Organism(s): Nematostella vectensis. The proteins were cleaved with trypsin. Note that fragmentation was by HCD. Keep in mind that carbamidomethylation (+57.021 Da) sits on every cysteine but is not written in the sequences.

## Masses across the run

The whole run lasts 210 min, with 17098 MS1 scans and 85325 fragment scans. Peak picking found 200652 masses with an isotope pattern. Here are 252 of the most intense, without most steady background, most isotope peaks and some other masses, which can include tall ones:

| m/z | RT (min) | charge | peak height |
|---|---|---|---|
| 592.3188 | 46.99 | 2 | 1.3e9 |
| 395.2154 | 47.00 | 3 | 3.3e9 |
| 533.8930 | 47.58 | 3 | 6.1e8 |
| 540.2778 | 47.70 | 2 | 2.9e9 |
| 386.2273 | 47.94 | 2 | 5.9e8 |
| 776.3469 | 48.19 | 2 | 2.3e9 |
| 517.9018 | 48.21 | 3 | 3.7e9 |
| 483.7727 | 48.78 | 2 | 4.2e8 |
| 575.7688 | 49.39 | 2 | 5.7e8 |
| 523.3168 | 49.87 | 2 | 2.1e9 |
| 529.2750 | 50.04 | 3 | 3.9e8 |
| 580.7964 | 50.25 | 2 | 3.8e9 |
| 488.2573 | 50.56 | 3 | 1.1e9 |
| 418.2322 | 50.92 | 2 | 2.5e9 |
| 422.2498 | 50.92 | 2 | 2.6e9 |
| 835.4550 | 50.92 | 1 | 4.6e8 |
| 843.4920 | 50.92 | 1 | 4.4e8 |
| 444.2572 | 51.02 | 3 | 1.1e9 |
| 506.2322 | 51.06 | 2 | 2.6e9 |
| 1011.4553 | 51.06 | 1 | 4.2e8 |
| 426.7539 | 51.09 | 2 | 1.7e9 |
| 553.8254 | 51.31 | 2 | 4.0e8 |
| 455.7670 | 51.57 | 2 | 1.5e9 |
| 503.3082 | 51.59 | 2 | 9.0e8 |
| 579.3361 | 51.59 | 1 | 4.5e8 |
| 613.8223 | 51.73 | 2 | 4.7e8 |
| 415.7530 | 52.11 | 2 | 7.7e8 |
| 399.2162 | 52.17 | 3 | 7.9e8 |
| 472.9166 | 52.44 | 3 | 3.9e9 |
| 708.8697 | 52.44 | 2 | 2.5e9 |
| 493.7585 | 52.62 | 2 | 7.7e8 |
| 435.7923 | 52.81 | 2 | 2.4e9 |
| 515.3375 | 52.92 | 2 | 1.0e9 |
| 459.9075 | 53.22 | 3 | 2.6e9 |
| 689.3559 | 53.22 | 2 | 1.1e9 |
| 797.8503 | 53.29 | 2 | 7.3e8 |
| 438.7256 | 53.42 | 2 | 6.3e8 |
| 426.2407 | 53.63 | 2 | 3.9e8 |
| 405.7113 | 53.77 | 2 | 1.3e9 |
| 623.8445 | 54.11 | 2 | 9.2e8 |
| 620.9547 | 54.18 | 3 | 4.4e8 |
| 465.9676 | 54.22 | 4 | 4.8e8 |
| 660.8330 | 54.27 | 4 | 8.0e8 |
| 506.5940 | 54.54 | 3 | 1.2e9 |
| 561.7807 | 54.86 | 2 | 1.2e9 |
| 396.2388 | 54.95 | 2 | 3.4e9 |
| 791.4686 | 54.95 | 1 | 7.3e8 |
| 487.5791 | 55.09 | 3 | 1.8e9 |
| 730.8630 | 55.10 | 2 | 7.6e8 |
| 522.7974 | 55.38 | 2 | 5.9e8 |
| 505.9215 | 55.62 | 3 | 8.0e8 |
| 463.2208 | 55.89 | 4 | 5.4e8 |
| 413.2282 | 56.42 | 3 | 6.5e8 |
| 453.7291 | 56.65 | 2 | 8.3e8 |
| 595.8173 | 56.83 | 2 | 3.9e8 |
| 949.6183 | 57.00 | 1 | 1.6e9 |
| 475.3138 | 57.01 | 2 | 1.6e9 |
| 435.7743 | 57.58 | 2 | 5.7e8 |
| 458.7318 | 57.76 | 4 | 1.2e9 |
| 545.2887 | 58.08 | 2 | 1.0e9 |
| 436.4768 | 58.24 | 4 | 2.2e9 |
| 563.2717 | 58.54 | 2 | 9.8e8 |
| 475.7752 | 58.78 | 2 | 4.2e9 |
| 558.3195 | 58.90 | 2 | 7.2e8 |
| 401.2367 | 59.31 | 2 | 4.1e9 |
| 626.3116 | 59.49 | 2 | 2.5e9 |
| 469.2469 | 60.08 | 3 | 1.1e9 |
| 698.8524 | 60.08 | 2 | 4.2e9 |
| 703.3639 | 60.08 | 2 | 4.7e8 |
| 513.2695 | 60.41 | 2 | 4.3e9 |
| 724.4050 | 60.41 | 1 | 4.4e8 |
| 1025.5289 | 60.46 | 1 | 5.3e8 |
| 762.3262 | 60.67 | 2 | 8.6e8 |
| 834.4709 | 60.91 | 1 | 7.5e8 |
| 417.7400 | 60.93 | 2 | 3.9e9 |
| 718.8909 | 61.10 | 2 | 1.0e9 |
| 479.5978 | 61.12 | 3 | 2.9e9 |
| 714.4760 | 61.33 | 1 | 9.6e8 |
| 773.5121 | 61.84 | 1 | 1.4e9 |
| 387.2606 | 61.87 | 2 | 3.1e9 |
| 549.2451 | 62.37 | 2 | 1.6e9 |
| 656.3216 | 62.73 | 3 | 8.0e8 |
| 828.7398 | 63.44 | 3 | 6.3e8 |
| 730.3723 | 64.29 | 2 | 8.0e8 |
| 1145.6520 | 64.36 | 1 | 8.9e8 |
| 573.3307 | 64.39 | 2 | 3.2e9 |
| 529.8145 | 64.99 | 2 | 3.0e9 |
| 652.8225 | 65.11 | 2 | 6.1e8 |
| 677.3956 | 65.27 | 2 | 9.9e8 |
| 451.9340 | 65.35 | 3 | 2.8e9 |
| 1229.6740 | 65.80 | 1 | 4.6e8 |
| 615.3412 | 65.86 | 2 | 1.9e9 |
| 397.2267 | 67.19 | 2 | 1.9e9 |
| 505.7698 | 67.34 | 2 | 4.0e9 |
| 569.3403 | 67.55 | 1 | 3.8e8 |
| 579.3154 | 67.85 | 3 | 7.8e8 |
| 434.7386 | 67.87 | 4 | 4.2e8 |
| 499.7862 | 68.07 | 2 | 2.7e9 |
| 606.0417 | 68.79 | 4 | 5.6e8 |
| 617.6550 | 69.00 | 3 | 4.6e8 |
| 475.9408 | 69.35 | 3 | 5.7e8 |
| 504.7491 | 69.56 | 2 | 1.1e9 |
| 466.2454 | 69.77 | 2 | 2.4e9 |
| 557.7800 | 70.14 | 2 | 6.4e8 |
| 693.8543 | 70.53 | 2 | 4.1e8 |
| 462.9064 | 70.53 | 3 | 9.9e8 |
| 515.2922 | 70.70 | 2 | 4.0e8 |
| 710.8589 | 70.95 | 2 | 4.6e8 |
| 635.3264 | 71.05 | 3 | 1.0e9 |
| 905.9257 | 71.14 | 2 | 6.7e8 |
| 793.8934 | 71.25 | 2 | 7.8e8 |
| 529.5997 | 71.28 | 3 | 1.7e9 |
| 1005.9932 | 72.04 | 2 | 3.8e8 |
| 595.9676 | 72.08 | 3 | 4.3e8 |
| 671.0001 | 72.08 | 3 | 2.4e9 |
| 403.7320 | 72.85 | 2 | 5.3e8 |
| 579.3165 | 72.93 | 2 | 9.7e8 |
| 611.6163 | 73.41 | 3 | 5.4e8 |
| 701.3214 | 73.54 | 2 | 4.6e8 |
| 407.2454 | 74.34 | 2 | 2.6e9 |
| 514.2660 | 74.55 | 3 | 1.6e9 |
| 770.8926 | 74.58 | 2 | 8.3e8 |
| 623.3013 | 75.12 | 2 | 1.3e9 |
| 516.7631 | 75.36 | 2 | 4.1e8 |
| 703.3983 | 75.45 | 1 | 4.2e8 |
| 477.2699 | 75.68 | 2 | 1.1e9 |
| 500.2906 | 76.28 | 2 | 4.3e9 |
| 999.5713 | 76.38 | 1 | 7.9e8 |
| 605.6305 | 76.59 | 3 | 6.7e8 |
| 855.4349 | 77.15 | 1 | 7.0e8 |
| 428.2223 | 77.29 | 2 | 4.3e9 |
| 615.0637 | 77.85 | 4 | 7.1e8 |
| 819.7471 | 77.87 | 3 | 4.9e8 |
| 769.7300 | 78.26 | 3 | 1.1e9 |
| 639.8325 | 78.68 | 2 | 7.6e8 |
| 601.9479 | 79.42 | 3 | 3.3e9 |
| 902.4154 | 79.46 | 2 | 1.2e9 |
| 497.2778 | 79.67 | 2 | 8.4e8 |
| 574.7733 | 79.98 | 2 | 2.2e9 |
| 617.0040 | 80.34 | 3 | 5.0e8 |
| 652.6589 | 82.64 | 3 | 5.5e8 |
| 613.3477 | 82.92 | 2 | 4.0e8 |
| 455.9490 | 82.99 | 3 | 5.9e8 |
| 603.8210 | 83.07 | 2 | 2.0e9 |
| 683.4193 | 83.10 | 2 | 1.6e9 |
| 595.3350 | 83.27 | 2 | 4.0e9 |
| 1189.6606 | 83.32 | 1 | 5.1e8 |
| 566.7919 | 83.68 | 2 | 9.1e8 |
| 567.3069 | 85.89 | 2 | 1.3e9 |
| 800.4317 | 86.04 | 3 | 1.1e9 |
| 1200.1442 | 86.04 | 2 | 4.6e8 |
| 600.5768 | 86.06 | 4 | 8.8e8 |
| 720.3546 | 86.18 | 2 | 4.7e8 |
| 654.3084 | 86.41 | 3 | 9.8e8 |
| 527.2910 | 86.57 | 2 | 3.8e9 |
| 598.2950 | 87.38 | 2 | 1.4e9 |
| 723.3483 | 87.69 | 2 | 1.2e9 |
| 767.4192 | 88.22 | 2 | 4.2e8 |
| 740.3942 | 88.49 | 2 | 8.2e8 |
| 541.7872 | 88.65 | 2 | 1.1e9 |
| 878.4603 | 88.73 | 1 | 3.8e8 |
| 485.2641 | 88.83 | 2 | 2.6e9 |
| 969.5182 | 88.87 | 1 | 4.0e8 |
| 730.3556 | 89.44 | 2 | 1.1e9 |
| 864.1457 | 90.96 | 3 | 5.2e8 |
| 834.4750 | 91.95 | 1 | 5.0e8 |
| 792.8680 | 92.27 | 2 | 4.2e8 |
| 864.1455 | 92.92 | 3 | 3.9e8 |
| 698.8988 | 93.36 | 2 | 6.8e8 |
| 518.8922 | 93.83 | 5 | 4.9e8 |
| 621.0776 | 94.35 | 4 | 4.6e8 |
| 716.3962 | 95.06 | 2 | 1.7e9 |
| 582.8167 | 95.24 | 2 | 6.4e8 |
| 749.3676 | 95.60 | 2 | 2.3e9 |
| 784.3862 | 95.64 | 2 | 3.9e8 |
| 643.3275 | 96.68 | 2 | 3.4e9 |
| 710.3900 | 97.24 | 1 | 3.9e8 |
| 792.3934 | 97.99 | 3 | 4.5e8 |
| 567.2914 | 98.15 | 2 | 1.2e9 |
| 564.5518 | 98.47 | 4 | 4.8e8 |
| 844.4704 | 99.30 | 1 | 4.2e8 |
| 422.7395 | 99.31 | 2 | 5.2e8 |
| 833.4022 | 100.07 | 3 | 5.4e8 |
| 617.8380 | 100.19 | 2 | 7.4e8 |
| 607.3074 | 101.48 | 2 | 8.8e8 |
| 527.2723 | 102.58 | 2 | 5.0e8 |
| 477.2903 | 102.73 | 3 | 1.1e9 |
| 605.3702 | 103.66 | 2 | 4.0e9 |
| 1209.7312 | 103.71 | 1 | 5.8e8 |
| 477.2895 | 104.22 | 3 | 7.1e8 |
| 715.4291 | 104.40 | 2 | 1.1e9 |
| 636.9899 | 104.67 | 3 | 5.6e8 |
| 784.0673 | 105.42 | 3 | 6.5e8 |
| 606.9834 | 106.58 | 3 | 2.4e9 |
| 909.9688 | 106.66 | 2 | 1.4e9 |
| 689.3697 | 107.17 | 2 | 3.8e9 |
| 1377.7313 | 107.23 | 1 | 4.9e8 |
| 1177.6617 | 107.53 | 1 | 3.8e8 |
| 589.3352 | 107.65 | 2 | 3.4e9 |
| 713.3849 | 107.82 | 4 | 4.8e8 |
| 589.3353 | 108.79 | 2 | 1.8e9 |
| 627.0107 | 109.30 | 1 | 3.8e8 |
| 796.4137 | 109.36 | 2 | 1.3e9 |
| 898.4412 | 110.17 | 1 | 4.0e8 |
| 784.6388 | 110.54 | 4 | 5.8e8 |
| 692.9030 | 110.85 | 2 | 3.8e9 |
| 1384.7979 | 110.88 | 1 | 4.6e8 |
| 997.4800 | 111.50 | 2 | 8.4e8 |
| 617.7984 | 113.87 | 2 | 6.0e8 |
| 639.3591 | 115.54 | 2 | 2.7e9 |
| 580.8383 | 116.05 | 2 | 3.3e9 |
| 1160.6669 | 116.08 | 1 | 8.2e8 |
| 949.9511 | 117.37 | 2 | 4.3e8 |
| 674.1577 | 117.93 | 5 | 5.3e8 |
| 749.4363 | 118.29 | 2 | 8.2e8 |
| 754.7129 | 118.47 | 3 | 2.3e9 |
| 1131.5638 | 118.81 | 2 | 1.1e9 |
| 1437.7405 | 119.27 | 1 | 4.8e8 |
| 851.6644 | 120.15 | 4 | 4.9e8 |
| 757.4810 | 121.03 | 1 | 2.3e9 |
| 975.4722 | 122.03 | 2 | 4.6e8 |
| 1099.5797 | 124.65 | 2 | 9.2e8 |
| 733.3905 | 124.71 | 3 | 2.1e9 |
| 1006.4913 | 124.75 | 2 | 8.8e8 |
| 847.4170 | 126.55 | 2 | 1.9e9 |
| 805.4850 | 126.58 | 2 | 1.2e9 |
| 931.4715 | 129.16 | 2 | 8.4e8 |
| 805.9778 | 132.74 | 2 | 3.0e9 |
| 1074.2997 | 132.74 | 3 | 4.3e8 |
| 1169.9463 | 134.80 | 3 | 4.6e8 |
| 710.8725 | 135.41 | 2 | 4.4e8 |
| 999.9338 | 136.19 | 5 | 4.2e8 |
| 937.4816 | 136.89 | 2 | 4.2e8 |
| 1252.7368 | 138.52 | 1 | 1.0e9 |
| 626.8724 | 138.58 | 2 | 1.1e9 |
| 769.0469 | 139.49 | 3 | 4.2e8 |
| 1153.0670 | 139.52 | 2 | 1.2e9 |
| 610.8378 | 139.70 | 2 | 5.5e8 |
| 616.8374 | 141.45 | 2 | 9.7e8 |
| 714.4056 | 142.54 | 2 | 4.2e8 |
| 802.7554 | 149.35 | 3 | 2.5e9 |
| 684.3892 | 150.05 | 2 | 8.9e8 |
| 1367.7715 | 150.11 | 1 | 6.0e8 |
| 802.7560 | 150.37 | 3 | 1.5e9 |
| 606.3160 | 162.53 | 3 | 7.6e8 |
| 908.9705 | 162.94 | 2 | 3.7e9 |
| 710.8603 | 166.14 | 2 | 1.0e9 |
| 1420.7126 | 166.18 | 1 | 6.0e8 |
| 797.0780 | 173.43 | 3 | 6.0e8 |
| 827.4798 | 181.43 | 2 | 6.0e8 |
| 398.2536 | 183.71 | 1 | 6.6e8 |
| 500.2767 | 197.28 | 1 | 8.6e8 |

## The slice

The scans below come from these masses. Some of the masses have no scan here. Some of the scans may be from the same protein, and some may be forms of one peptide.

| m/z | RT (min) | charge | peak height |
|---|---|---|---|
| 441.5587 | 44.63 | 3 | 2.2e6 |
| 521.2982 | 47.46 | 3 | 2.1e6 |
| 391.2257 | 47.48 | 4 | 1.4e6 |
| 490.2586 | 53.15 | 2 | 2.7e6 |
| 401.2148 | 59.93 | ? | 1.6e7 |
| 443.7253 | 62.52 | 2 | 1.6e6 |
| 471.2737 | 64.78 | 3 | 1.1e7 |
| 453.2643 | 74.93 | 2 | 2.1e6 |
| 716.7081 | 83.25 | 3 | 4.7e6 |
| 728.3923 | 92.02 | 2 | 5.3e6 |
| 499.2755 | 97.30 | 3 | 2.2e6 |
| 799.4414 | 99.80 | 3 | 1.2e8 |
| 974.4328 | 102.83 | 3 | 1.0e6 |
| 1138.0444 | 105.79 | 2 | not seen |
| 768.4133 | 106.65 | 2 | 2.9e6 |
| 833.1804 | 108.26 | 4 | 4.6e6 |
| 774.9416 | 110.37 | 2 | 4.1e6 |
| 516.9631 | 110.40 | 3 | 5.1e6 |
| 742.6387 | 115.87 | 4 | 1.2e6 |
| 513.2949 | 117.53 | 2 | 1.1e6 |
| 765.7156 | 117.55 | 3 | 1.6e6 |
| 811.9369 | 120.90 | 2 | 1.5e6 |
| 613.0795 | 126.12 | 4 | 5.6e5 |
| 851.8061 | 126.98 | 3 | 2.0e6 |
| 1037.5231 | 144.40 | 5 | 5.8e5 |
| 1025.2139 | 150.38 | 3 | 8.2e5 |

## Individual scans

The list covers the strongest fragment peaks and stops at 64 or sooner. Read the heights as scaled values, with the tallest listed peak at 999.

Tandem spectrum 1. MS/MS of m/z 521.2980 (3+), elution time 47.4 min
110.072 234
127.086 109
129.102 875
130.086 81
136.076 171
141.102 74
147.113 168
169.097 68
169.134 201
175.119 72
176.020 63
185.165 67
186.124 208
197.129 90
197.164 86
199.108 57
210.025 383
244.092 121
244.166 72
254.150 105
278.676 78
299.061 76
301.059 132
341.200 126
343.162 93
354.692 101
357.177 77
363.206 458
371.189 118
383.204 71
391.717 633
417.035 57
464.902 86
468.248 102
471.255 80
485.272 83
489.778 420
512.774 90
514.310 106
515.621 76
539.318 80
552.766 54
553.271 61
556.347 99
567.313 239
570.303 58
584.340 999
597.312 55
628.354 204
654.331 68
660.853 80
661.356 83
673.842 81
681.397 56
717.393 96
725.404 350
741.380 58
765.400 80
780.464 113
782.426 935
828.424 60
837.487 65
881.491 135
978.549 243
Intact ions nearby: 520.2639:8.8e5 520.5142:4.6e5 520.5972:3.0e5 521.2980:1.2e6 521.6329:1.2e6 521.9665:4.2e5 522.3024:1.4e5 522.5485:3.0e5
Assigned peaks:
- 147.113: y1+ +K
- 244.166: y2+ +P
- 514.310: y4+ +NR
- 628.354: y5+ +N
- 725.404: y6+ +P
- 363.206: y6++
- 782.426: y7+ +G
- 391.717: y7++
- 881.491: y8+ +V
- 978.549: y9+ +P
- 489.778: y9++
- 660.853: y12++ +ENV
- 717.393: y13++ +I
- 485.272: b4+
- 584.340: b5+ +V
- 681.397: b6+ +P
- 341.200: b6++
- 780.464: b7+ +V
- 837.487: b8+ +G
- 129.102: y1-H2O+
- 130.086: y1-NH3+
- 354.692: y6-NH3++
- 765.400: y7-NH3+
- 383.204: y7-NH3++
- 468.248: b4-NH3+
- 567.313: b5-NH3+
- 556.347: a5+
- 515.621: prec-NH3+++
- 169.134: internal VP-CO
- 197.129: internal VP
- 244.092: internal EN
- 254.150: internal PVG
- 343.162: internal ENV
- 357.177: internal IEN
- 661.356: y12++ iso1
Interpretation: KIENVPVGPNNRPK
Match confidence: very high
Next best: none
From: Peptidyl-prolyl cis-trans isomerase (NEMVEDRAFT_v1g165372, A7S1Q9)

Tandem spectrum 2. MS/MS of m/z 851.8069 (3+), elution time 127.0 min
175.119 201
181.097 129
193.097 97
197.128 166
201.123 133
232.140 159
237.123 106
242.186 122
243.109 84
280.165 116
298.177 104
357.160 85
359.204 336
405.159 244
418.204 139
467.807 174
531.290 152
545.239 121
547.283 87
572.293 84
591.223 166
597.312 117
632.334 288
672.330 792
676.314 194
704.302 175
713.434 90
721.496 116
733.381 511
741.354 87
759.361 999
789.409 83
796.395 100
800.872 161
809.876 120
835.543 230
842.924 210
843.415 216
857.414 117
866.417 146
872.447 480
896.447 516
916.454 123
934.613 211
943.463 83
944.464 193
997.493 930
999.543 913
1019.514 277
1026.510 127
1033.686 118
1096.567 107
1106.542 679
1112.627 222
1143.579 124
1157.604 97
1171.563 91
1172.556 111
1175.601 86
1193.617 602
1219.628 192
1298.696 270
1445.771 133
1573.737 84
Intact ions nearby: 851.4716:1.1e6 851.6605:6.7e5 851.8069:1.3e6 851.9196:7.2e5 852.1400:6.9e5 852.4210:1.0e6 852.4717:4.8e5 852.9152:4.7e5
Assigned peaks:
- 175.119: y1+ +R
- 359.204: y3+ +PS
- 672.330: y6+ +PSE
- 759.361: y7+ +S
- 872.447: y8+ +L
- 1019.514: y9+ +F
- 1106.542: y10+ +S
- 1219.628: y11+ +L
- 916.454: y17++
- 721.496: b7+
- 835.543: b8+ +N
- 934.613: b9+ +V
- 467.807: b9++
- 1033.686: b10+ +V
- 741.354: y7-H2O+
- 280.165: internal LSP-H2O
- 298.177: internal LSP
Interpretation: GILKPLVNVVDGQLSFLSPSEPSR via the M+1 peak
Match confidence: very high
Next best: none
From: Phosphodiesterase (NEMVEDRAFT_v1g110219, A7S9Q1)

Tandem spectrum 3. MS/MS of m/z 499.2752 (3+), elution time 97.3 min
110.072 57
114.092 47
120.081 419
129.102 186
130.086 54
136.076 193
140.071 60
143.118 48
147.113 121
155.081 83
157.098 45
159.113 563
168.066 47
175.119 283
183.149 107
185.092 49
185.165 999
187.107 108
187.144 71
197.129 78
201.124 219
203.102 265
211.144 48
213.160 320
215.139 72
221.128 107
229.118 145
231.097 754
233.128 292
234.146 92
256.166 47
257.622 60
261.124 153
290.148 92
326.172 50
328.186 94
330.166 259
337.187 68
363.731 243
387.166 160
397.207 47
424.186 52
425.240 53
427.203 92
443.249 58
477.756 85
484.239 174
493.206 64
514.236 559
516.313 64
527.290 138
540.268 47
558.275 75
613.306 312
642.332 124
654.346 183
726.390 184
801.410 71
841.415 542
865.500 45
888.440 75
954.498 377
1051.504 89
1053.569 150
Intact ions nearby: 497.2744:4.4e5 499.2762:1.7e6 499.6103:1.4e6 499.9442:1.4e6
Assigned peaks:
- 175.119: y1+ +R
- 290.148: y2+ +D
- 427.203: y3+ +H
- 514.236: y4+ +S
- 257.622: y4++
- 613.306: y5+ +V
- 726.390: y6+ +L
- 841.415: y7+ +D
- 954.498: y8+ +I
- 477.756: y8++
- 1053.569: y9+ +V
- 527.290: y9++
- 642.332: y11++ +TE
- 213.160: b2+ +VL
- 443.249: b4+ +TE
- 425.240: b4-H2O+
- 865.500: b8-H2O+
- 185.165: a2+
- 159.113: internal VS-CO
- 187.107: internal VS
- 187.144: internal LT-CO
- 197.129: internal LT-H2O
- 201.124: internal EV-CO
- 203.102: internal TE-CO
- 215.139: internal LT
- 229.118: internal EV
- 231.097: internal TE
- 328.186: internal VID
- 330.166: internal TEV
- 110.072: imm H
Interpretation: VLTEVIDLVSHDR
Match confidence: very high
Next best: none
From: Uncharacterized protein (NEMVEDRAFT_v1g222100, A7T485)

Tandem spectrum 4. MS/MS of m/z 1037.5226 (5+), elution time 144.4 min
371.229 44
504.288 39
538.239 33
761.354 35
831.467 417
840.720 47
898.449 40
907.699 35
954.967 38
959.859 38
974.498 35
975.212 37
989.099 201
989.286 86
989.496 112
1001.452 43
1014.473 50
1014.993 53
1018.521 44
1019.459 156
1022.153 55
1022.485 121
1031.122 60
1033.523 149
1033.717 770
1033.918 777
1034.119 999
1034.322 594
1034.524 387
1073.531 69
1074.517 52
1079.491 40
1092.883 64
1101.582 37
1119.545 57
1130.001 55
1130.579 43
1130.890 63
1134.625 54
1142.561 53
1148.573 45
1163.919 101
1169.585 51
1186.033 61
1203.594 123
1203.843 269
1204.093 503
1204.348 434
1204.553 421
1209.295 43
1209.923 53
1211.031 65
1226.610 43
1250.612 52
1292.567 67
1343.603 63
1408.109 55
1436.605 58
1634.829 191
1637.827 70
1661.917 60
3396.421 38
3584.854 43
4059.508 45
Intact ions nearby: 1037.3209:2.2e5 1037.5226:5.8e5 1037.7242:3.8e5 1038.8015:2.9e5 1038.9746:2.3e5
Assigned peaks: -
Interpretation: unassigned

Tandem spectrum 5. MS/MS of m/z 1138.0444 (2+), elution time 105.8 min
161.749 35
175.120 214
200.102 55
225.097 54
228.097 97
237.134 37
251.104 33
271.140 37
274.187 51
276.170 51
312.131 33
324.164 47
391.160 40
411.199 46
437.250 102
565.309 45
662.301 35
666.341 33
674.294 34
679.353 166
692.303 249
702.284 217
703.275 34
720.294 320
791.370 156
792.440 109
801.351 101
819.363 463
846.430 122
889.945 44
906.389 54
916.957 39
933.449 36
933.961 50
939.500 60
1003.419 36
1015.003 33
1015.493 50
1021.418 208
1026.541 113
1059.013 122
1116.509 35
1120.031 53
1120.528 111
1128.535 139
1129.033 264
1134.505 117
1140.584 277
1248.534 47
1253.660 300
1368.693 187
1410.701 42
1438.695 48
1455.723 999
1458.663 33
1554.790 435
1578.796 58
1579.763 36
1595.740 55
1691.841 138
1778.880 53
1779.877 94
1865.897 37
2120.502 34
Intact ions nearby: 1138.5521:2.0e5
Assigned peaks:
- 175.120: y1+ +R
- 274.187: y2+ +V
- 437.250: y3+ +Y
- 565.309: y4+ +Q
- 679.353: y5+ +N
- 792.440: y6+ +L
- 939.500: y7+ +F
- 1026.541: y8+ +S
- 1140.584: y9+ +N
- 1253.660: y10+ +I
- 1368.693: y11+ +D
- 1455.723: y12+ +S
- 1554.790: y13+ +V
- 1691.841: y14+ +H
- 846.430: y14++
- 1778.880: y15+ +S
- 889.945: y15++
- 1865.897: y16+ +S
- 933.449: y16++
- 1015.003: y17++ +Y
- 720.294: b7+
- 819.363: b8+ +V
- 906.389: b9+ +S
- 1021.418: b10+ +D
- 1134.505: b11+ +I
- 1248.534: b12+ +N
- 1595.740: b15+ +SFL
- 1438.695: y12-NH3+
- 228.097: b3-H2O+
- 391.160: b4-H2O+
- 702.284: b7-H2O+
- 801.351: b8-H2O+
- 1003.419: b10-H2O+
- 1116.509: b11-H2O+
- 692.303: a7+
- 791.370: a8+
- 1128.535: prec-H2O++
- 1129.033: prec-NH3++
- 225.097: internal SH
- 237.134: internal HV
- 251.104: internal SY
- 312.131: internal SSH
- 324.164: internal SHV
- 411.199: internal SSHV
- 1779.877: y15+ iso1
Interpretation: ASSYSSHVSDINSFLNQYVR via the M+1 peak
Match confidence: very high
Next best: none
From: Sodium/potassium-transporting ATPase subunit beta (NEMVEDRAFT_v1g237547, A7SVE8)

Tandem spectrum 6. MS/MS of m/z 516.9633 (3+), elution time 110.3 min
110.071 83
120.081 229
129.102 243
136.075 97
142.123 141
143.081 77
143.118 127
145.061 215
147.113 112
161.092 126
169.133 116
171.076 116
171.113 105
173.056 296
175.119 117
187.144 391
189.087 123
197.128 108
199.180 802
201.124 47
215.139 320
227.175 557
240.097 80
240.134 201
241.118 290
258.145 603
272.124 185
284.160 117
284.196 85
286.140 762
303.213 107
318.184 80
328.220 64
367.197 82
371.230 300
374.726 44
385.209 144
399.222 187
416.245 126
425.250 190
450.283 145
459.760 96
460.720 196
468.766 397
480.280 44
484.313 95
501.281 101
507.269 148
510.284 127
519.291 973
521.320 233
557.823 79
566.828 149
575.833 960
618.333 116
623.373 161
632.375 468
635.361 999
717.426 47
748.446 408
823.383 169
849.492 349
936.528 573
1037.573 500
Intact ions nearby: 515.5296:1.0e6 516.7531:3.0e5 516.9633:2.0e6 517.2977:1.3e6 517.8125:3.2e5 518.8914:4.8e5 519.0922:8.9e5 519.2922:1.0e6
Assigned peaks:
- 147.113: y1+ +K
- 1037.573: y8+
- 519.291: y8++
- 575.833: y9++ +L
- 632.375: y10++ +I
- 173.056: b1+ +[Carbamyl]-E
- 286.140: b2+ +L
- 399.222: b3+ +I
- 129.102: y1-H2O+
- 510.284: y8-H2O++
- 566.828: y9-H2O++
- 623.373: b5-NH3+
- 145.061: a1+
- 258.145: a2+
- 371.230: a3+
- 136.075: imm Y
Interpretation: [Carbamyl]-ELILKYWDKGIK
Match confidence: very low
Next best: none
From: Uncharacterized protein (NEMVEDRAFT_v1g212384, A7SHJ7), if the peptide is right

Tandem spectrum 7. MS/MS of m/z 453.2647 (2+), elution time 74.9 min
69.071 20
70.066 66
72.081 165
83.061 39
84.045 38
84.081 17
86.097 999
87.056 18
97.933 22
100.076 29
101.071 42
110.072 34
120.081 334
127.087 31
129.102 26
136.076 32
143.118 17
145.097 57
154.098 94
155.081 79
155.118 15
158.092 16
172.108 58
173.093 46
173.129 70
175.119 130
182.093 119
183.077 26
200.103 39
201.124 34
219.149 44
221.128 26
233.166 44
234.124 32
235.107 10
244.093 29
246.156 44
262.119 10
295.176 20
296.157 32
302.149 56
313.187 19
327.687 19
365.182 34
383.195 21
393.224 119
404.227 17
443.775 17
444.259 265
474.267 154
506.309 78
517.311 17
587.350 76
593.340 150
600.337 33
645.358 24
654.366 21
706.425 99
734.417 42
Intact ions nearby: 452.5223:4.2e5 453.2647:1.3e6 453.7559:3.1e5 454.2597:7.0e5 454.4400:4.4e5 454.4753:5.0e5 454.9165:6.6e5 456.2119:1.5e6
Assigned peaks:
- 175.119: y1+ +R
- 246.156: y2+ +A
- 393.224: y3+ +F
- 506.309: y4+ +I
- 593.340: y5+ +S
- 706.425: y6+ +L
- 200.103: b2+ +QA
- 313.187: b3+ +L
- 158.092: y1-NH3+
- 182.093: b2-H2O+
- 183.077: b2-NH3+
- 295.176: b3-H2O+
- 296.157: b3-NH3+
- 383.195: b4-NH3+
- 101.071: a1+
- 172.108: a2+
- 444.259: prec-H2O++
- 173.129: internal LS-CO
- 201.124: internal LS
- 84.045: imm Q-NH3
- 86.097: imm L/I
- 120.081: imm F
Interpretation: QALSIFAR
Match confidence: very high
Next best: none
From: Uncharacterized protein (NEMVEDRAFT_v1g162091, A7RRZ1)

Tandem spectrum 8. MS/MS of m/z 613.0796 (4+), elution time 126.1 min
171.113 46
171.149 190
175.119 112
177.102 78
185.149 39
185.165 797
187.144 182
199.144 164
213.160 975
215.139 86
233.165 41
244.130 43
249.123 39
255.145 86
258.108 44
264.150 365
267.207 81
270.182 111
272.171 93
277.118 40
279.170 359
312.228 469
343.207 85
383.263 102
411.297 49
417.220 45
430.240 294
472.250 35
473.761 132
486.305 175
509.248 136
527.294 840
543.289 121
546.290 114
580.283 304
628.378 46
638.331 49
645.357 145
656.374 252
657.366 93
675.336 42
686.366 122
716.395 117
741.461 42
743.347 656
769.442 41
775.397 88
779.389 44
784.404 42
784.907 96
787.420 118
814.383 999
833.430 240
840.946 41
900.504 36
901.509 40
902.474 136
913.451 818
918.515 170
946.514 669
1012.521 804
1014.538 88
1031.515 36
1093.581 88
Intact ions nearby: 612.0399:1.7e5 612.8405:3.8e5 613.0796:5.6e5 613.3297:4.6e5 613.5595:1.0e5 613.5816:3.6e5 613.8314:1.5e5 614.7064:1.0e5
Assigned peaks:
- 175.119: y1+ +R
- 272.171: y2+ +P
- 343.207: y3+ +A
- 430.240: y4+ +S
- 527.294: y5+ +P
- 264.150: y5++
- 775.397: y13++
- 215.139: b2+ +TL
- 787.420: b7+
- 900.504: b8+ +L
- 1014.538: b9+ +N
- 784.404: b13++
- 840.946: b14++ +L
- 255.145: y2-NH3+
- 638.331: y6-H2O+
- 187.144: a2+
- 901.509: b8+ iso1
Interpretation: TLTKDDLLNFYKDLLEPSAPR
Match confidence: very high
Next best: none
From: Insulin-degrading enzyme (NEMVEDRAFT_v1g230057, A7SEX7)

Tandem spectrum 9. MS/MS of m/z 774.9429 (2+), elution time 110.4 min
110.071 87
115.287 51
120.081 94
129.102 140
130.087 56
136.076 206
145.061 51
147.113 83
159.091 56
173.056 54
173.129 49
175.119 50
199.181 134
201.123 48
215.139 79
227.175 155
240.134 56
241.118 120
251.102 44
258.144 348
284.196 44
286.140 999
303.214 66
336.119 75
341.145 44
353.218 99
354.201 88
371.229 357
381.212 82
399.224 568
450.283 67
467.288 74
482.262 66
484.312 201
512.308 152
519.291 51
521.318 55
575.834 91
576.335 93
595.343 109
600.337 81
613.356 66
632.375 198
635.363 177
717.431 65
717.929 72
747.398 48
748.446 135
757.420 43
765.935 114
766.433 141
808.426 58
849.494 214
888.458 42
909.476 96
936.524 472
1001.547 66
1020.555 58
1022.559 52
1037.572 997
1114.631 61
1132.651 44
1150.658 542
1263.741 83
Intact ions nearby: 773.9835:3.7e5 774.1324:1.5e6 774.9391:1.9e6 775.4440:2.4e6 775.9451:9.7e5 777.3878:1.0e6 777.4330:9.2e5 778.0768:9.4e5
Assigned peaks:
- 147.113: y1+ +K
- 909.476: y7+
- 1037.572: y8+ +K
- 519.291: y8++
- 1150.658: y9+ +L
- 575.834: y9++
- 1263.741: y10+ +I
- 632.375: y10++
- 173.056: b1+ +[Carbamyl]-E
- 286.140: b2+ +L
- 399.224: b3+ +I
- 512.308: b4+ +L
- 129.102: y1-H2O+
- 130.087: y1-NH3+
- 1020.555: y8-NH3+
- 1132.651: y9-H2O+
- 381.212: b3-H2O+
- 145.061: a1+
- 258.144: a2+
- 371.229: a3+
- 484.312: a4+
- 765.935: prec-H2O++
- 766.433: prec-NH3++
- 199.181: internal LI-CO
- 227.175: internal LI
- 136.076: imm Y
- 159.091: imm W
- 576.335: y9++ iso1
Interpretation: [Carbamyl]-ELILKYWDKGIK
Match confidence: high
Next best: none
From: Uncharacterized protein (NEMVEDRAFT_v1g212384, A7SHJ7)

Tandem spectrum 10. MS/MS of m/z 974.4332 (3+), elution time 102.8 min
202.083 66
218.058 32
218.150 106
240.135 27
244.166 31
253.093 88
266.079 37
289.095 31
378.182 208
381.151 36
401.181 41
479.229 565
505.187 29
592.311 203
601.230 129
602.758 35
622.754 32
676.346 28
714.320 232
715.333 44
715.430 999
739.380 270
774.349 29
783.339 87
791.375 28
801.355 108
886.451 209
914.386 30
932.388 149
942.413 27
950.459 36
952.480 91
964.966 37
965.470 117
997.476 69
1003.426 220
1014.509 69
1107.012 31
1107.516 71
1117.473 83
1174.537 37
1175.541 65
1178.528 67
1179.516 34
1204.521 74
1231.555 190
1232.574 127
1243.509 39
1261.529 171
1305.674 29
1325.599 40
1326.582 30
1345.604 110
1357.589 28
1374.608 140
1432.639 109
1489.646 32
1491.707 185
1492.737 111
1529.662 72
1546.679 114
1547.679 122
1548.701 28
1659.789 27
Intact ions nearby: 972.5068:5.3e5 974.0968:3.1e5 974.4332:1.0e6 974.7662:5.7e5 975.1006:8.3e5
Assigned peaks:
- 218.150: y2+ +AK
- 378.182: y3+ +C
- 479.229: y4+ +T
- 592.311: y5+ +I
- 739.380: y6+ +F
- 886.451: y7+ +F
- 1014.509: y8+ +Q
- 1174.537: y9+ +C
- 1231.555: y10+ +G
- 1345.604: y11+ +N
- 1432.639: y12+ +S
- 1546.679: y13+ +N
- 253.093: b2+ +HD
- 381.151: b4+ +GA
- 601.230: b6+ +GY
- 714.320: b7+ +L
- 801.355: b8+ +S
- 401.181: b8++
- 932.388: b9+ +M
- 1003.426: b10+ +A
- 1117.473: b11+ +N
- 1204.521: b12+ +S
- 602.758: b12++
- 1261.529: b13+ +G
- 1374.608: b14+ +I
- 997.476: y8-NH3+
- 1529.662: y13-NH3+
- 1325.599: y25-H2O++
- 783.339: b8-H2O+
- 914.386: b9-H2O+
- 1243.509: b13-H2O+
- 622.754: b13-NH3++
- 1357.589: b14-NH3+
- 202.083: internal NS
- 218.058: internal GC
- 289.095: internal CQ
- 1175.541: y9+ iso1
- 1547.679: y13+ iso1
Interpretation: HDGAGYLSMANSGINSNGCQFFITCAK via the M+1 peak
Match confidence: very high
Next best: none
From: Peptidyl-prolyl cis-trans isomerase (NEMVEDRAFT_v1g165372, A7S1Q9)

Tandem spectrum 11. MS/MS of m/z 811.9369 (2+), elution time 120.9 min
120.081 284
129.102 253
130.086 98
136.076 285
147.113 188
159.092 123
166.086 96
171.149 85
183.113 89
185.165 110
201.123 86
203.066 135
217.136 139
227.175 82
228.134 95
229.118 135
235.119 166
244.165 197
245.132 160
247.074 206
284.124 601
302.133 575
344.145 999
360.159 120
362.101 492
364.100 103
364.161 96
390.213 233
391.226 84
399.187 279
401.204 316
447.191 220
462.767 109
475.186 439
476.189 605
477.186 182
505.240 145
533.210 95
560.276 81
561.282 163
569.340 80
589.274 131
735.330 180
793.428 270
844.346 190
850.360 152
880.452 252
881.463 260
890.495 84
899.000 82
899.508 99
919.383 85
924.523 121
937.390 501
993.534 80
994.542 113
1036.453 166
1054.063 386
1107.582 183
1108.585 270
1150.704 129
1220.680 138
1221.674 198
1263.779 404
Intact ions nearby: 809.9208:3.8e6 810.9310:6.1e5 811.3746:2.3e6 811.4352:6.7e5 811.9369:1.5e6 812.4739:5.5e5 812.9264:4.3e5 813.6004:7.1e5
Assigned peaks:
- 147.113: y1+ +K
- 244.165: y2+ +P
- 391.226: y3+ +F
- 793.428: y7+
- 880.452: y8+ +S
- 993.534: y9+ +L
- 1107.582: y10+ +N
- 1220.680: y11+ +I
- 203.066: b2+ +DS
- 302.133: b3+ +V
- 401.204: b4+ +V
- 129.102: y1-H2O+
- 130.086: y1-NH3+
- 284.124: b3-H2O+
- 120.081: imm F
- 881.463: y8+ iso1
- 994.542: y9+ iso1
- 1108.585: y10+ iso1
- 1221.674: y11+ iso1
Interpretation: DSVVINLSPGFTFPK via the M+2 peak
Match confidence: very high
Next best: none
From: Choline/carnitine acyltransferase domain-containing protein (NEMVEDRAFT_v1g163430, A7RW66)

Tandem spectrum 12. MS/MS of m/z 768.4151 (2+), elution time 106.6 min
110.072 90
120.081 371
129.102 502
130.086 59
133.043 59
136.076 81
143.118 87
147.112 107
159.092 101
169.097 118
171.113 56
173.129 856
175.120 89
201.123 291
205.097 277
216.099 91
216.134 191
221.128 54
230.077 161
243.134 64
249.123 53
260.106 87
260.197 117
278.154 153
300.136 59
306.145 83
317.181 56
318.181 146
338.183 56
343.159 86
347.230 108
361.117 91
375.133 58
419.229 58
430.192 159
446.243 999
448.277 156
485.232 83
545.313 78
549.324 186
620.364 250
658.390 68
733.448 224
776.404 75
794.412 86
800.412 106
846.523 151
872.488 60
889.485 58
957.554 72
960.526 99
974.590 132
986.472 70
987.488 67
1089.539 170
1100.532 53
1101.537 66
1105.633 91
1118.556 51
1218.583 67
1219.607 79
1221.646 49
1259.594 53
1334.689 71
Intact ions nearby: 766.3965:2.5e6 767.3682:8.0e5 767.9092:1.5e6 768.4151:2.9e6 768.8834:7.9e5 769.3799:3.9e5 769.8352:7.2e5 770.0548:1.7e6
Assigned peaks:
- 260.197: y2+ +KL
- 347.230: y3+ +S
- 448.277: y4+ +T
- 549.324: y5+ +T
- 620.364: y6+ +A
- 733.448: y7+ +L
- 846.523: y8+ +L
- 974.590: y9+ +Q
- 1105.633: y10+ +M
- 1334.689: y12+ +ND
- 201.123: b2+ +SL
- 430.192: b4+ +ND
- 957.554: y9-NH3+
- 173.129: a2+
- 317.181: internal TSK
- 343.159: internal LND
- 361.117: internal NDM
- 375.133: internal DMQ
Interpretation: SLNDMQLLATTSKL via the M+1 peak
Match confidence: very high
Next best: none
From: Choline/carnitine acyltransferase domain-containing protein (NEMVEDRAFT_v1g163430, A7RW66)

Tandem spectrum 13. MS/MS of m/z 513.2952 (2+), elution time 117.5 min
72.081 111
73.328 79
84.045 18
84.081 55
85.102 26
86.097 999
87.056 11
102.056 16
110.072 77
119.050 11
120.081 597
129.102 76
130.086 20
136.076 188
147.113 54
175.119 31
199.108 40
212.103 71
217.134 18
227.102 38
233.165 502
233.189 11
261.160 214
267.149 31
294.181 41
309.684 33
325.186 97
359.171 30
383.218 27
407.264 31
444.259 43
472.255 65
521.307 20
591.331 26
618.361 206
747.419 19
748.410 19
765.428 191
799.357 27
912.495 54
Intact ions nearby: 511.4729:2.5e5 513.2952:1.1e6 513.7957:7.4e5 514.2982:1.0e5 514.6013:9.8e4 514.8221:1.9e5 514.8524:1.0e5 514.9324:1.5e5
Assigned peaks:
- 147.113: y1+ +K
- 294.181: y2+ +F
- 407.264: y3+ +L
- 521.307: y4+ +N
- 618.361: y5+ +P
- 309.684: y5++
- 765.428: y6+ +F
- 383.218: y6++
- 912.495: y7+ +F
- 261.160: b2+ +IF
- 129.102: y1-H2O+
- 130.086: y1-NH3+
- 233.165: a2+
- 212.103: internal PN
- 325.186: internal PNL
- 359.171: internal FPN
- 472.255: internal FPNL
- 84.081: imm K-NH3
- 86.097: imm L/I
- 87.056: imm N
- 120.081: imm F
Interpretation: IFFPNLFK
Match confidence: very high
Next best: none
From: Cytochrome P450 (NEMVEDRAFT_v1g202906, A7RVW5)

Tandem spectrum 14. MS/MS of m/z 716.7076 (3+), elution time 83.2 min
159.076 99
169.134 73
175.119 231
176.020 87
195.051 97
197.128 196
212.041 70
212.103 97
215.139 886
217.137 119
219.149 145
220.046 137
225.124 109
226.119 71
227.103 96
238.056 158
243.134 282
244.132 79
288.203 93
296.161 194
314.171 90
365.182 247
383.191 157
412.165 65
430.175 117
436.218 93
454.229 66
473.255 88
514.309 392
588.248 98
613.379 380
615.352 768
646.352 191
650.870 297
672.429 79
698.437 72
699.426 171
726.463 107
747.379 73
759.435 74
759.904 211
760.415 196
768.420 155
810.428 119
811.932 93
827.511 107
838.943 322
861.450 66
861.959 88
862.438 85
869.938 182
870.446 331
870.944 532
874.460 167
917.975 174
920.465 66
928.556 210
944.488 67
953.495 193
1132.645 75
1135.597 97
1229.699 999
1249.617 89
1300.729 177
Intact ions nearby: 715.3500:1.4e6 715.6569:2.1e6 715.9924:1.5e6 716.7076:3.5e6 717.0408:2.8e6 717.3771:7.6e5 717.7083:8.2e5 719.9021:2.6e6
Assigned peaks:
- 514.309: y5+
- 613.379: y6+ +V
- 726.463: y7+ +I
- 827.511: y8+ +T
- 928.556: y9+ +T
- 1132.645: y11+ +GF
- 1229.699: y12+ +P
- 615.352: y12++
- 1300.729: y13+ +A
- 650.870: y13++
- 759.904: y15++ +SM
- 810.428: y16++ +T
- 838.943: y17++ +G
- 874.460: y18++ +A
- 917.975: y19++ +S
- 953.495: y20++ +A
- 243.134: b2+ +EI
- 314.171: b3+ +A
- 944.488: y20-H2O++
- 225.124: b2-H2O+
- 296.161: b3-H2O+
- 383.191: b4-H2O+
- 454.229: b5-H2O+
- 215.139: a2+
- 159.076: internal AS
- 226.119: internal APG
Interpretation: EIASAGTSMAPGFTTIVGGRPK
Match confidence: very high
Next best: none
From: Uncharacterized protein (NEMVEDRAFT_v1g162091, A7RRZ1)

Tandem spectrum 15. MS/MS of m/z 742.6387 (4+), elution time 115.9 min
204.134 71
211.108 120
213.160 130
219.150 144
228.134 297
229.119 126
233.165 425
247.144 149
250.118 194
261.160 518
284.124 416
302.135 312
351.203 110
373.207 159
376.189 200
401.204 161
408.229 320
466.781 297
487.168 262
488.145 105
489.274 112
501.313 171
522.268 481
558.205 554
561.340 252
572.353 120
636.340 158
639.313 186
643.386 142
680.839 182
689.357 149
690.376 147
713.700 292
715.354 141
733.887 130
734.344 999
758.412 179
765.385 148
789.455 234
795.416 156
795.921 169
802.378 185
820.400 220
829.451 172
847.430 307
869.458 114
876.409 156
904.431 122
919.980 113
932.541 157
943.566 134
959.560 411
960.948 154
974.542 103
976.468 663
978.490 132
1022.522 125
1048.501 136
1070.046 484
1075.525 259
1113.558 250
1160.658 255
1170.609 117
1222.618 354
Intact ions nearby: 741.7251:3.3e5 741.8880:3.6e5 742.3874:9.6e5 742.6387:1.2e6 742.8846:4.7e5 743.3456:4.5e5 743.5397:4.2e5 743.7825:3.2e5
Assigned peaks:
- 795.416: y13++
- 1070.046: y18++
- 713.700: y18+++
- 1113.558: y19++ +S
- 302.135: b3+ +DSV
- 401.204: b4+ +V
- 284.124: b3-H2O+
- 373.207: a4+
- 795.921: y13++ iso1
Interpretation: DSVVINLSPGFTFPKEDFSNKLDQIR via the M+1 peak
Match confidence: low
Next best: none
From: Choline/carnitine acyltransferase domain-containing protein (NEMVEDRAFT_v1g163430, A7RW66), if the peptide is right

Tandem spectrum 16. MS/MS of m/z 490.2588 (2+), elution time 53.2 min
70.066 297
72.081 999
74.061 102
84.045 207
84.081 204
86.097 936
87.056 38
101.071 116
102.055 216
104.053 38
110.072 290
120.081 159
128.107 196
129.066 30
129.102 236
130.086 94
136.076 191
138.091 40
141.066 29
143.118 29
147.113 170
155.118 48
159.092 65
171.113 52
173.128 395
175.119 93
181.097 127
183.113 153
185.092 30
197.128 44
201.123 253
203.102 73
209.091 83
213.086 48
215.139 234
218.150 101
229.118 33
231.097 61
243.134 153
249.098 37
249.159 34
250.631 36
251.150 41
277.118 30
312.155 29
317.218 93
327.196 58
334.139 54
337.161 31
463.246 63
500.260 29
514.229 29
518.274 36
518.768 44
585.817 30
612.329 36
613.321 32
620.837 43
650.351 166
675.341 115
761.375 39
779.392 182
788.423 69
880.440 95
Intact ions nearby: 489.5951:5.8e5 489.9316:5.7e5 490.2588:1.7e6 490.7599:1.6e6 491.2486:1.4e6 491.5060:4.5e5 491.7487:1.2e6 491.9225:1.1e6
Assigned peaks:
- 147.113: y1+ +K
- 218.150: y2+ +A
- 650.351: y6+
- 779.392: y7+ +E
- 201.123: b2+ +LS
- 129.102: y1-H2O+
- 130.086: y1-NH3+
- 761.375: y7-H2O+
- 183.113: b2-H2O+
- 312.155: b3-H2O+
- 173.128: a2+
- 229.118: internal VE
- 277.118: internal EF
- 334.139: internal EFG
- 72.081: imm V
- 84.045: imm E-H2O
- 84.081: imm K-NH3
- 86.097: imm L/I
- 102.055: imm E
- 120.081: imm F
Interpretation: LSEFGVEAK
Match confidence: moderate
Next best: none
From: DNA translocase FtsK (NEMVEDRAFT_v1g225768, A8DVP7), if the peptide is right

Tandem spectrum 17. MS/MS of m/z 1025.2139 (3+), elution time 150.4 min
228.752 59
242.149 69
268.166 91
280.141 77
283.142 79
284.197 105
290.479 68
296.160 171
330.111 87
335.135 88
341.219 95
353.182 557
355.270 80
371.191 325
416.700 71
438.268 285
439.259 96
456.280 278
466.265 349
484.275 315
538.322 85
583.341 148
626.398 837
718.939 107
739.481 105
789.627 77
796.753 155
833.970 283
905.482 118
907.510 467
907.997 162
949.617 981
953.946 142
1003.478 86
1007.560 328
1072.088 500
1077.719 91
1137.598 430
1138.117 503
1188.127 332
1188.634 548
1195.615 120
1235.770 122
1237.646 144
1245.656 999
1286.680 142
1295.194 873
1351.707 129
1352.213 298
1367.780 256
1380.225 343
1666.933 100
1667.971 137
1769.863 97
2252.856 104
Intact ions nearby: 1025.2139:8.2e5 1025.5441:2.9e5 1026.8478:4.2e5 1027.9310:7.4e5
Assigned peaks:
- 626.398: y5+
- 739.481: y6+ +L
- 949.617: y8+ +PL
- 1077.719: y9+ +K
- 1235.770: y11+ +GT
- 718.939: y13++ +NS
- 1666.933: y15+ +TE
- 833.970: y15++
- 907.510: y16++ +F
- 1007.560: y18++ +SI
- 1072.088: y19++ +E
- 1137.598: y20++ +M
- 1188.127: y21++ +T
- 1245.656: y22++ +D
- 1295.194: y23++ +V
- 1351.707: y24++ +L
- 1380.225: y25++ +G
- 371.191: b4+
- 484.275: b5+ +L
- 583.341: b6+ +V
- 1286.680: y23-NH3++
- 296.160: b3-H2O+
- 353.182: b4-H2O+
- 466.265: b5-H2O+
- 456.280: a5+
- 242.149: internal LQ
- 284.197: internal LGL
- 1188.634: y21++ iso1
- 1352.213: y24++ iso1
Interpretation: EALGLVDTMESIFTENSGTKPLLPLQLR via the M+1 peak
Match confidence: very high
Next best: none
From: Insulin-degrading enzyme (NEMVEDRAFT_v1g230057, A7SEX7)

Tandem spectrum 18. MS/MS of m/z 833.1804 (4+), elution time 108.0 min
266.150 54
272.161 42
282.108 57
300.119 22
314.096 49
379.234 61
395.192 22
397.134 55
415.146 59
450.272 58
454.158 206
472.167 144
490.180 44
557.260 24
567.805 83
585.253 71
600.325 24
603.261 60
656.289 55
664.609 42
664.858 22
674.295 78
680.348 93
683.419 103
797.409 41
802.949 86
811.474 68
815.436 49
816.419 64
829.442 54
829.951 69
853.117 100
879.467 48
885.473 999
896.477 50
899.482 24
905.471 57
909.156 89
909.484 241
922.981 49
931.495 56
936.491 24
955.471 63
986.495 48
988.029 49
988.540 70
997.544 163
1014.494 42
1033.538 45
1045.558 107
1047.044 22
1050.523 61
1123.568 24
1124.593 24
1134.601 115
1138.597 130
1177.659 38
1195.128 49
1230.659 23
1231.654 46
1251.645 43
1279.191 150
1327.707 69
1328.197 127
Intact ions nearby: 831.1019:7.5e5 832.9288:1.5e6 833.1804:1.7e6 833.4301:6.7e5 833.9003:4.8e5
Assigned peaks: -
Interpretation: unassigned
A peptide near this m/z would explain some peaks: ESDTGLAPPALWDLAADKQTLHGEQPLQVAR, 4+, precursor 832.68. Ions: b5+ 490.180, b6+ 603.261, b7+ 674.295, y6+ 683.419, y7+ 811.474, y9+ 997.544, y10+ 1134.601

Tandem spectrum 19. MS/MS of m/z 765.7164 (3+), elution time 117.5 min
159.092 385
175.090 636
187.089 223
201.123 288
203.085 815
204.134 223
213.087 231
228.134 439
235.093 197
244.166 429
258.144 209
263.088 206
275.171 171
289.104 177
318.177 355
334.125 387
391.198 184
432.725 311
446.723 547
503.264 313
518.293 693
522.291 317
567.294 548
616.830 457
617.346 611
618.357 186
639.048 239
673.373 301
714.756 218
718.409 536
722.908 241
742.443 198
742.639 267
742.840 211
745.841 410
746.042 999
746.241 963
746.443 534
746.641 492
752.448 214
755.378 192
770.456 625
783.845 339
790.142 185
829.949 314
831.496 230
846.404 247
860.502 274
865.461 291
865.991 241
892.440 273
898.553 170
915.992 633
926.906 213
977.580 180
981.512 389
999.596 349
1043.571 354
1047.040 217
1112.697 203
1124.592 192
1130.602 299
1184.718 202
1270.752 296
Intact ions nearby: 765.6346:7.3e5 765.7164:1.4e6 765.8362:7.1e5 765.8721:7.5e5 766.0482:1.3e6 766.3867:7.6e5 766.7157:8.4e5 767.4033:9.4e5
Assigned peaks:
- 275.171: y2+ +QK
- 244.166: y4++ +LV
- 770.456: y6+ +PW
- 898.553: y7+ +K
- 999.596: y8+ +T
- 1270.752: y11+ +SAI
- 829.949: y14++ +CDL
- 865.461: y15++ +A
- 915.992: y16++ +T
- 981.512: y17++ +M
- 1047.040: y18++ +M
- 203.085: b2+ +AM
- 334.125: b3+ +M
- 258.144: y2-NH3+
- 175.090: a2+
- 159.092: imm W
Interpretation: AMMMTACDLSAITKPWLVQK
Match confidence: very high
Next best: none
From: Phosphodiesterase (NEMVEDRAFT_v1g110219, A7S9Q1)

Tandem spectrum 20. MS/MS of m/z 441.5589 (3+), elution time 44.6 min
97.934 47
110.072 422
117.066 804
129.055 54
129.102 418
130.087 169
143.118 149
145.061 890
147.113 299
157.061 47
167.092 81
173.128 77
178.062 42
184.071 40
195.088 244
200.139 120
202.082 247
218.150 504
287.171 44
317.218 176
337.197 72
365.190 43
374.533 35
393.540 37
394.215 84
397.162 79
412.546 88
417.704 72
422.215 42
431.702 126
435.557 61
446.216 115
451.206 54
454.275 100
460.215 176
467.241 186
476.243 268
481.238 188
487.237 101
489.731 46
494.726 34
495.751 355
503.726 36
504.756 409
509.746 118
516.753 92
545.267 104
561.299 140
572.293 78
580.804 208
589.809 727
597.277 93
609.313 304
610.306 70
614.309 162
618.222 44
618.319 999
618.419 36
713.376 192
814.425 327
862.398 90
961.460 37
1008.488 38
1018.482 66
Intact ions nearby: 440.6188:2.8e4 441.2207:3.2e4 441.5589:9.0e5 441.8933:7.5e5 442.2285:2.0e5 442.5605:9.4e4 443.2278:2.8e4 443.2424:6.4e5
Assigned peaks: -
Interpretation: no peptide assigned

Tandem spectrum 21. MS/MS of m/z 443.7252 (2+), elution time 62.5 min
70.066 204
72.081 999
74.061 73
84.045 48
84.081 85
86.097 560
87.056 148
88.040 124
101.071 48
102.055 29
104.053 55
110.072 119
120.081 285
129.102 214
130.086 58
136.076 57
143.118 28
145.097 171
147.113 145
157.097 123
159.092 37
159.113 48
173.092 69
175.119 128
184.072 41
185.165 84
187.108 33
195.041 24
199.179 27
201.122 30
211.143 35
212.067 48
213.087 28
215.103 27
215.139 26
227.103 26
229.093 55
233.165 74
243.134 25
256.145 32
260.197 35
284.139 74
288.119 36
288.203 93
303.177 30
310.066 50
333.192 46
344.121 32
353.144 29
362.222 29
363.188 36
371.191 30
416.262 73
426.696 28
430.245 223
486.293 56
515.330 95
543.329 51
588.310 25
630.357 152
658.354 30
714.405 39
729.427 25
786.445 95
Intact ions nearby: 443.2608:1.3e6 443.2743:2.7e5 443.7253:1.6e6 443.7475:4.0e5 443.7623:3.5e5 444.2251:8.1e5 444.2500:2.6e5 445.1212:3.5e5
Assigned peaks:
- 147.113: y1+ +K
- 333.192: y2+ +W
- 430.245: y3+ +P
- 543.329: y4+ +L
- 658.354: y5+ +D
- 229.093: b2+ +NN
- 344.121: b3+ +D
- 129.102: y1-H2O+
- 130.086: y1-NH3+
- 212.067: b2-NH3+
- 87.056: a1+
- 70.066: imm P
- 84.081: imm K-NH3
- 86.097: imm L/I
- 88.040: imm D
- 159.092: imm W
Interpretation: NNDLPWK
Match confidence: very high
Next best: none
From: dihydrofolate reductase (NEMVEDRAFT_v1g210271, A7SCT0)
Probable second peptide in the scan: VGVDVLQR, 2+, precursor 443.26. Ions: b2+ 157.097, y1+ 175.119, y2+ 303.177, b4+ 371.191, y3+ 416.262, y4+ 515.330, y5+ 630.357, y6+ 729.427, y7+ 786.445

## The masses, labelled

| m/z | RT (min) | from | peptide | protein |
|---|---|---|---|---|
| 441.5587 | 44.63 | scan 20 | not assigned | - |
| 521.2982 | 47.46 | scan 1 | KIENVPVGPNNRPK | Peptidyl-prolyl cis-trans isomerase (A7S1Q9) |
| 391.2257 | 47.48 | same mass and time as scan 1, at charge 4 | KIENVPVGPNNRPK | Peptidyl-prolyl cis-trans isomerase (A7S1Q9) |
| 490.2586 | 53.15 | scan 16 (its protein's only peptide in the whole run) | LSEFGVEAK (uncertain) | DNA translocase FtsK (A8DVP7), if the peptide is right (rests on one peptide) |
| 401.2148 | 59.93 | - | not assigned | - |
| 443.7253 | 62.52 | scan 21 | NNDLPWK | dihydrofolate reductase (A7SCT0) |
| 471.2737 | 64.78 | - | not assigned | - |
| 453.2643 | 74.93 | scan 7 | QALSIFAR | Uncharacterized protein (A7RRZ1) |
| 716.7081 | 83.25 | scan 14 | EIASAGTSMAPGFTTIVGGRPK | Uncharacterized protein (A7RRZ1) |
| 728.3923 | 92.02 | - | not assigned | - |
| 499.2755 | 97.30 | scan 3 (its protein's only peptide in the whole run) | VLTEVIDLVSHDR | Uncharacterized protein (A7T485) (rests on one peptide) |
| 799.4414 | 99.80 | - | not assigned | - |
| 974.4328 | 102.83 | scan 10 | HDGAGYLSMANSGINSNGCQFFITCAK via the M+1 peak | Peptidyl-prolyl cis-trans isomerase (A7S1Q9) |
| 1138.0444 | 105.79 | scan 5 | ASSYSSHVSDINSFLNQYVR via the M+1 peak | Sodium/potassium-transporting ATPase subunit beta (A7SVE8) |
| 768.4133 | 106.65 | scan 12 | SLNDMQLLATTSKL via the M+1 peak | Choline/carnitine acyltransferase domain-containing protein (A7RW66) |
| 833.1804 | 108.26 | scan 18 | not assigned | - |
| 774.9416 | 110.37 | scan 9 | [Carbamyl]-ELILKYWDKGIK | Uncharacterized protein (A7SHJ7) |
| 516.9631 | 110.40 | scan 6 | [Carbamyl]-ELILKYWDKGIK (only a guess) | Uncharacterized protein (A7SHJ7), if the peptide is right |
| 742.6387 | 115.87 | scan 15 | DSVVINLSPGFTFPKEDFSNKLDQIR via the M+1 peak (uncertain) | Choline/carnitine acyltransferase domain-containing protein (A7RW66), if the peptide is right |
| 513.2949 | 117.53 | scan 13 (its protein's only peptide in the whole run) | IFFPNLFK | Cytochrome P450 (A7RVW5) (rests on one peptide) |
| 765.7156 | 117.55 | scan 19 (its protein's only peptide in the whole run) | AMMMTACDLSAITKPWLVQK | Phosphodiesterase (A7S9Q1) (rests on one peptide) |
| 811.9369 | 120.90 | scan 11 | DSVVINLSPGFTFPK via the M+2 peak | Choline/carnitine acyltransferase domain-containing protein (A7RW66) |
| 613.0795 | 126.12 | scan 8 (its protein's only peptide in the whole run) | TLTKDDLLNFYKDLLEPSAPR | Insulin-degrading enzyme (A7SEX7) (rests on one peptide) |
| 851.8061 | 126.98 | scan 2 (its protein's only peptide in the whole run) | GILKPLVNVVDGQLSFLSPSEPSR via the M+1 peak | Phosphodiesterase (A7S9Q1) (rests on one peptide) |
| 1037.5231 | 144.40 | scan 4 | not assigned | - |
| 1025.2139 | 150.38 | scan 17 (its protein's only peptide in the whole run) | EALGLVDTMESIFTENSGTKPLLPLQLR via the M+1 peak | Insulin-degrading enzyme (A7SEX7) (rests on one peptide) |

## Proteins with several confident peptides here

- Scans 1 and 10: 2 peptides of Peptidyl-prolyl cis-trans isomerase (NEMVEDRAFT_v1g165372, A7S1Q9). These scans cover residues 101-127 and 150-163 of its 174 residues.
- Scans 2 and 19: 2 peptides of Phosphodiesterase (NEMVEDRAFT_v1g110219, A7S9Q1). These scans cover residues 75-98 and 716-735 of its 830 residues.
- Scans 7 and 14: 2 peptides of Uncharacterized protein (NEMVEDRAFT_v1g162091, A7RRZ1). These scans cover residues 221-250 of its 411 residues.
- Scans 8 and 17: 2 peptides of Insulin-degrading enzyme (NEMVEDRAFT_v1g230057, A7SEX7). These scans cover residues 685-712 and 871-891 of its 947 residues.
- Scans 11 and 12: 2 peptides of Choline/carnitine acyltransferase domain-containing protein (NEMVEDRAFT_v1g163430, A7RW66). These scans cover residues 83-97 and 584-597 of its 597 residues. Scan 15 may belong here too.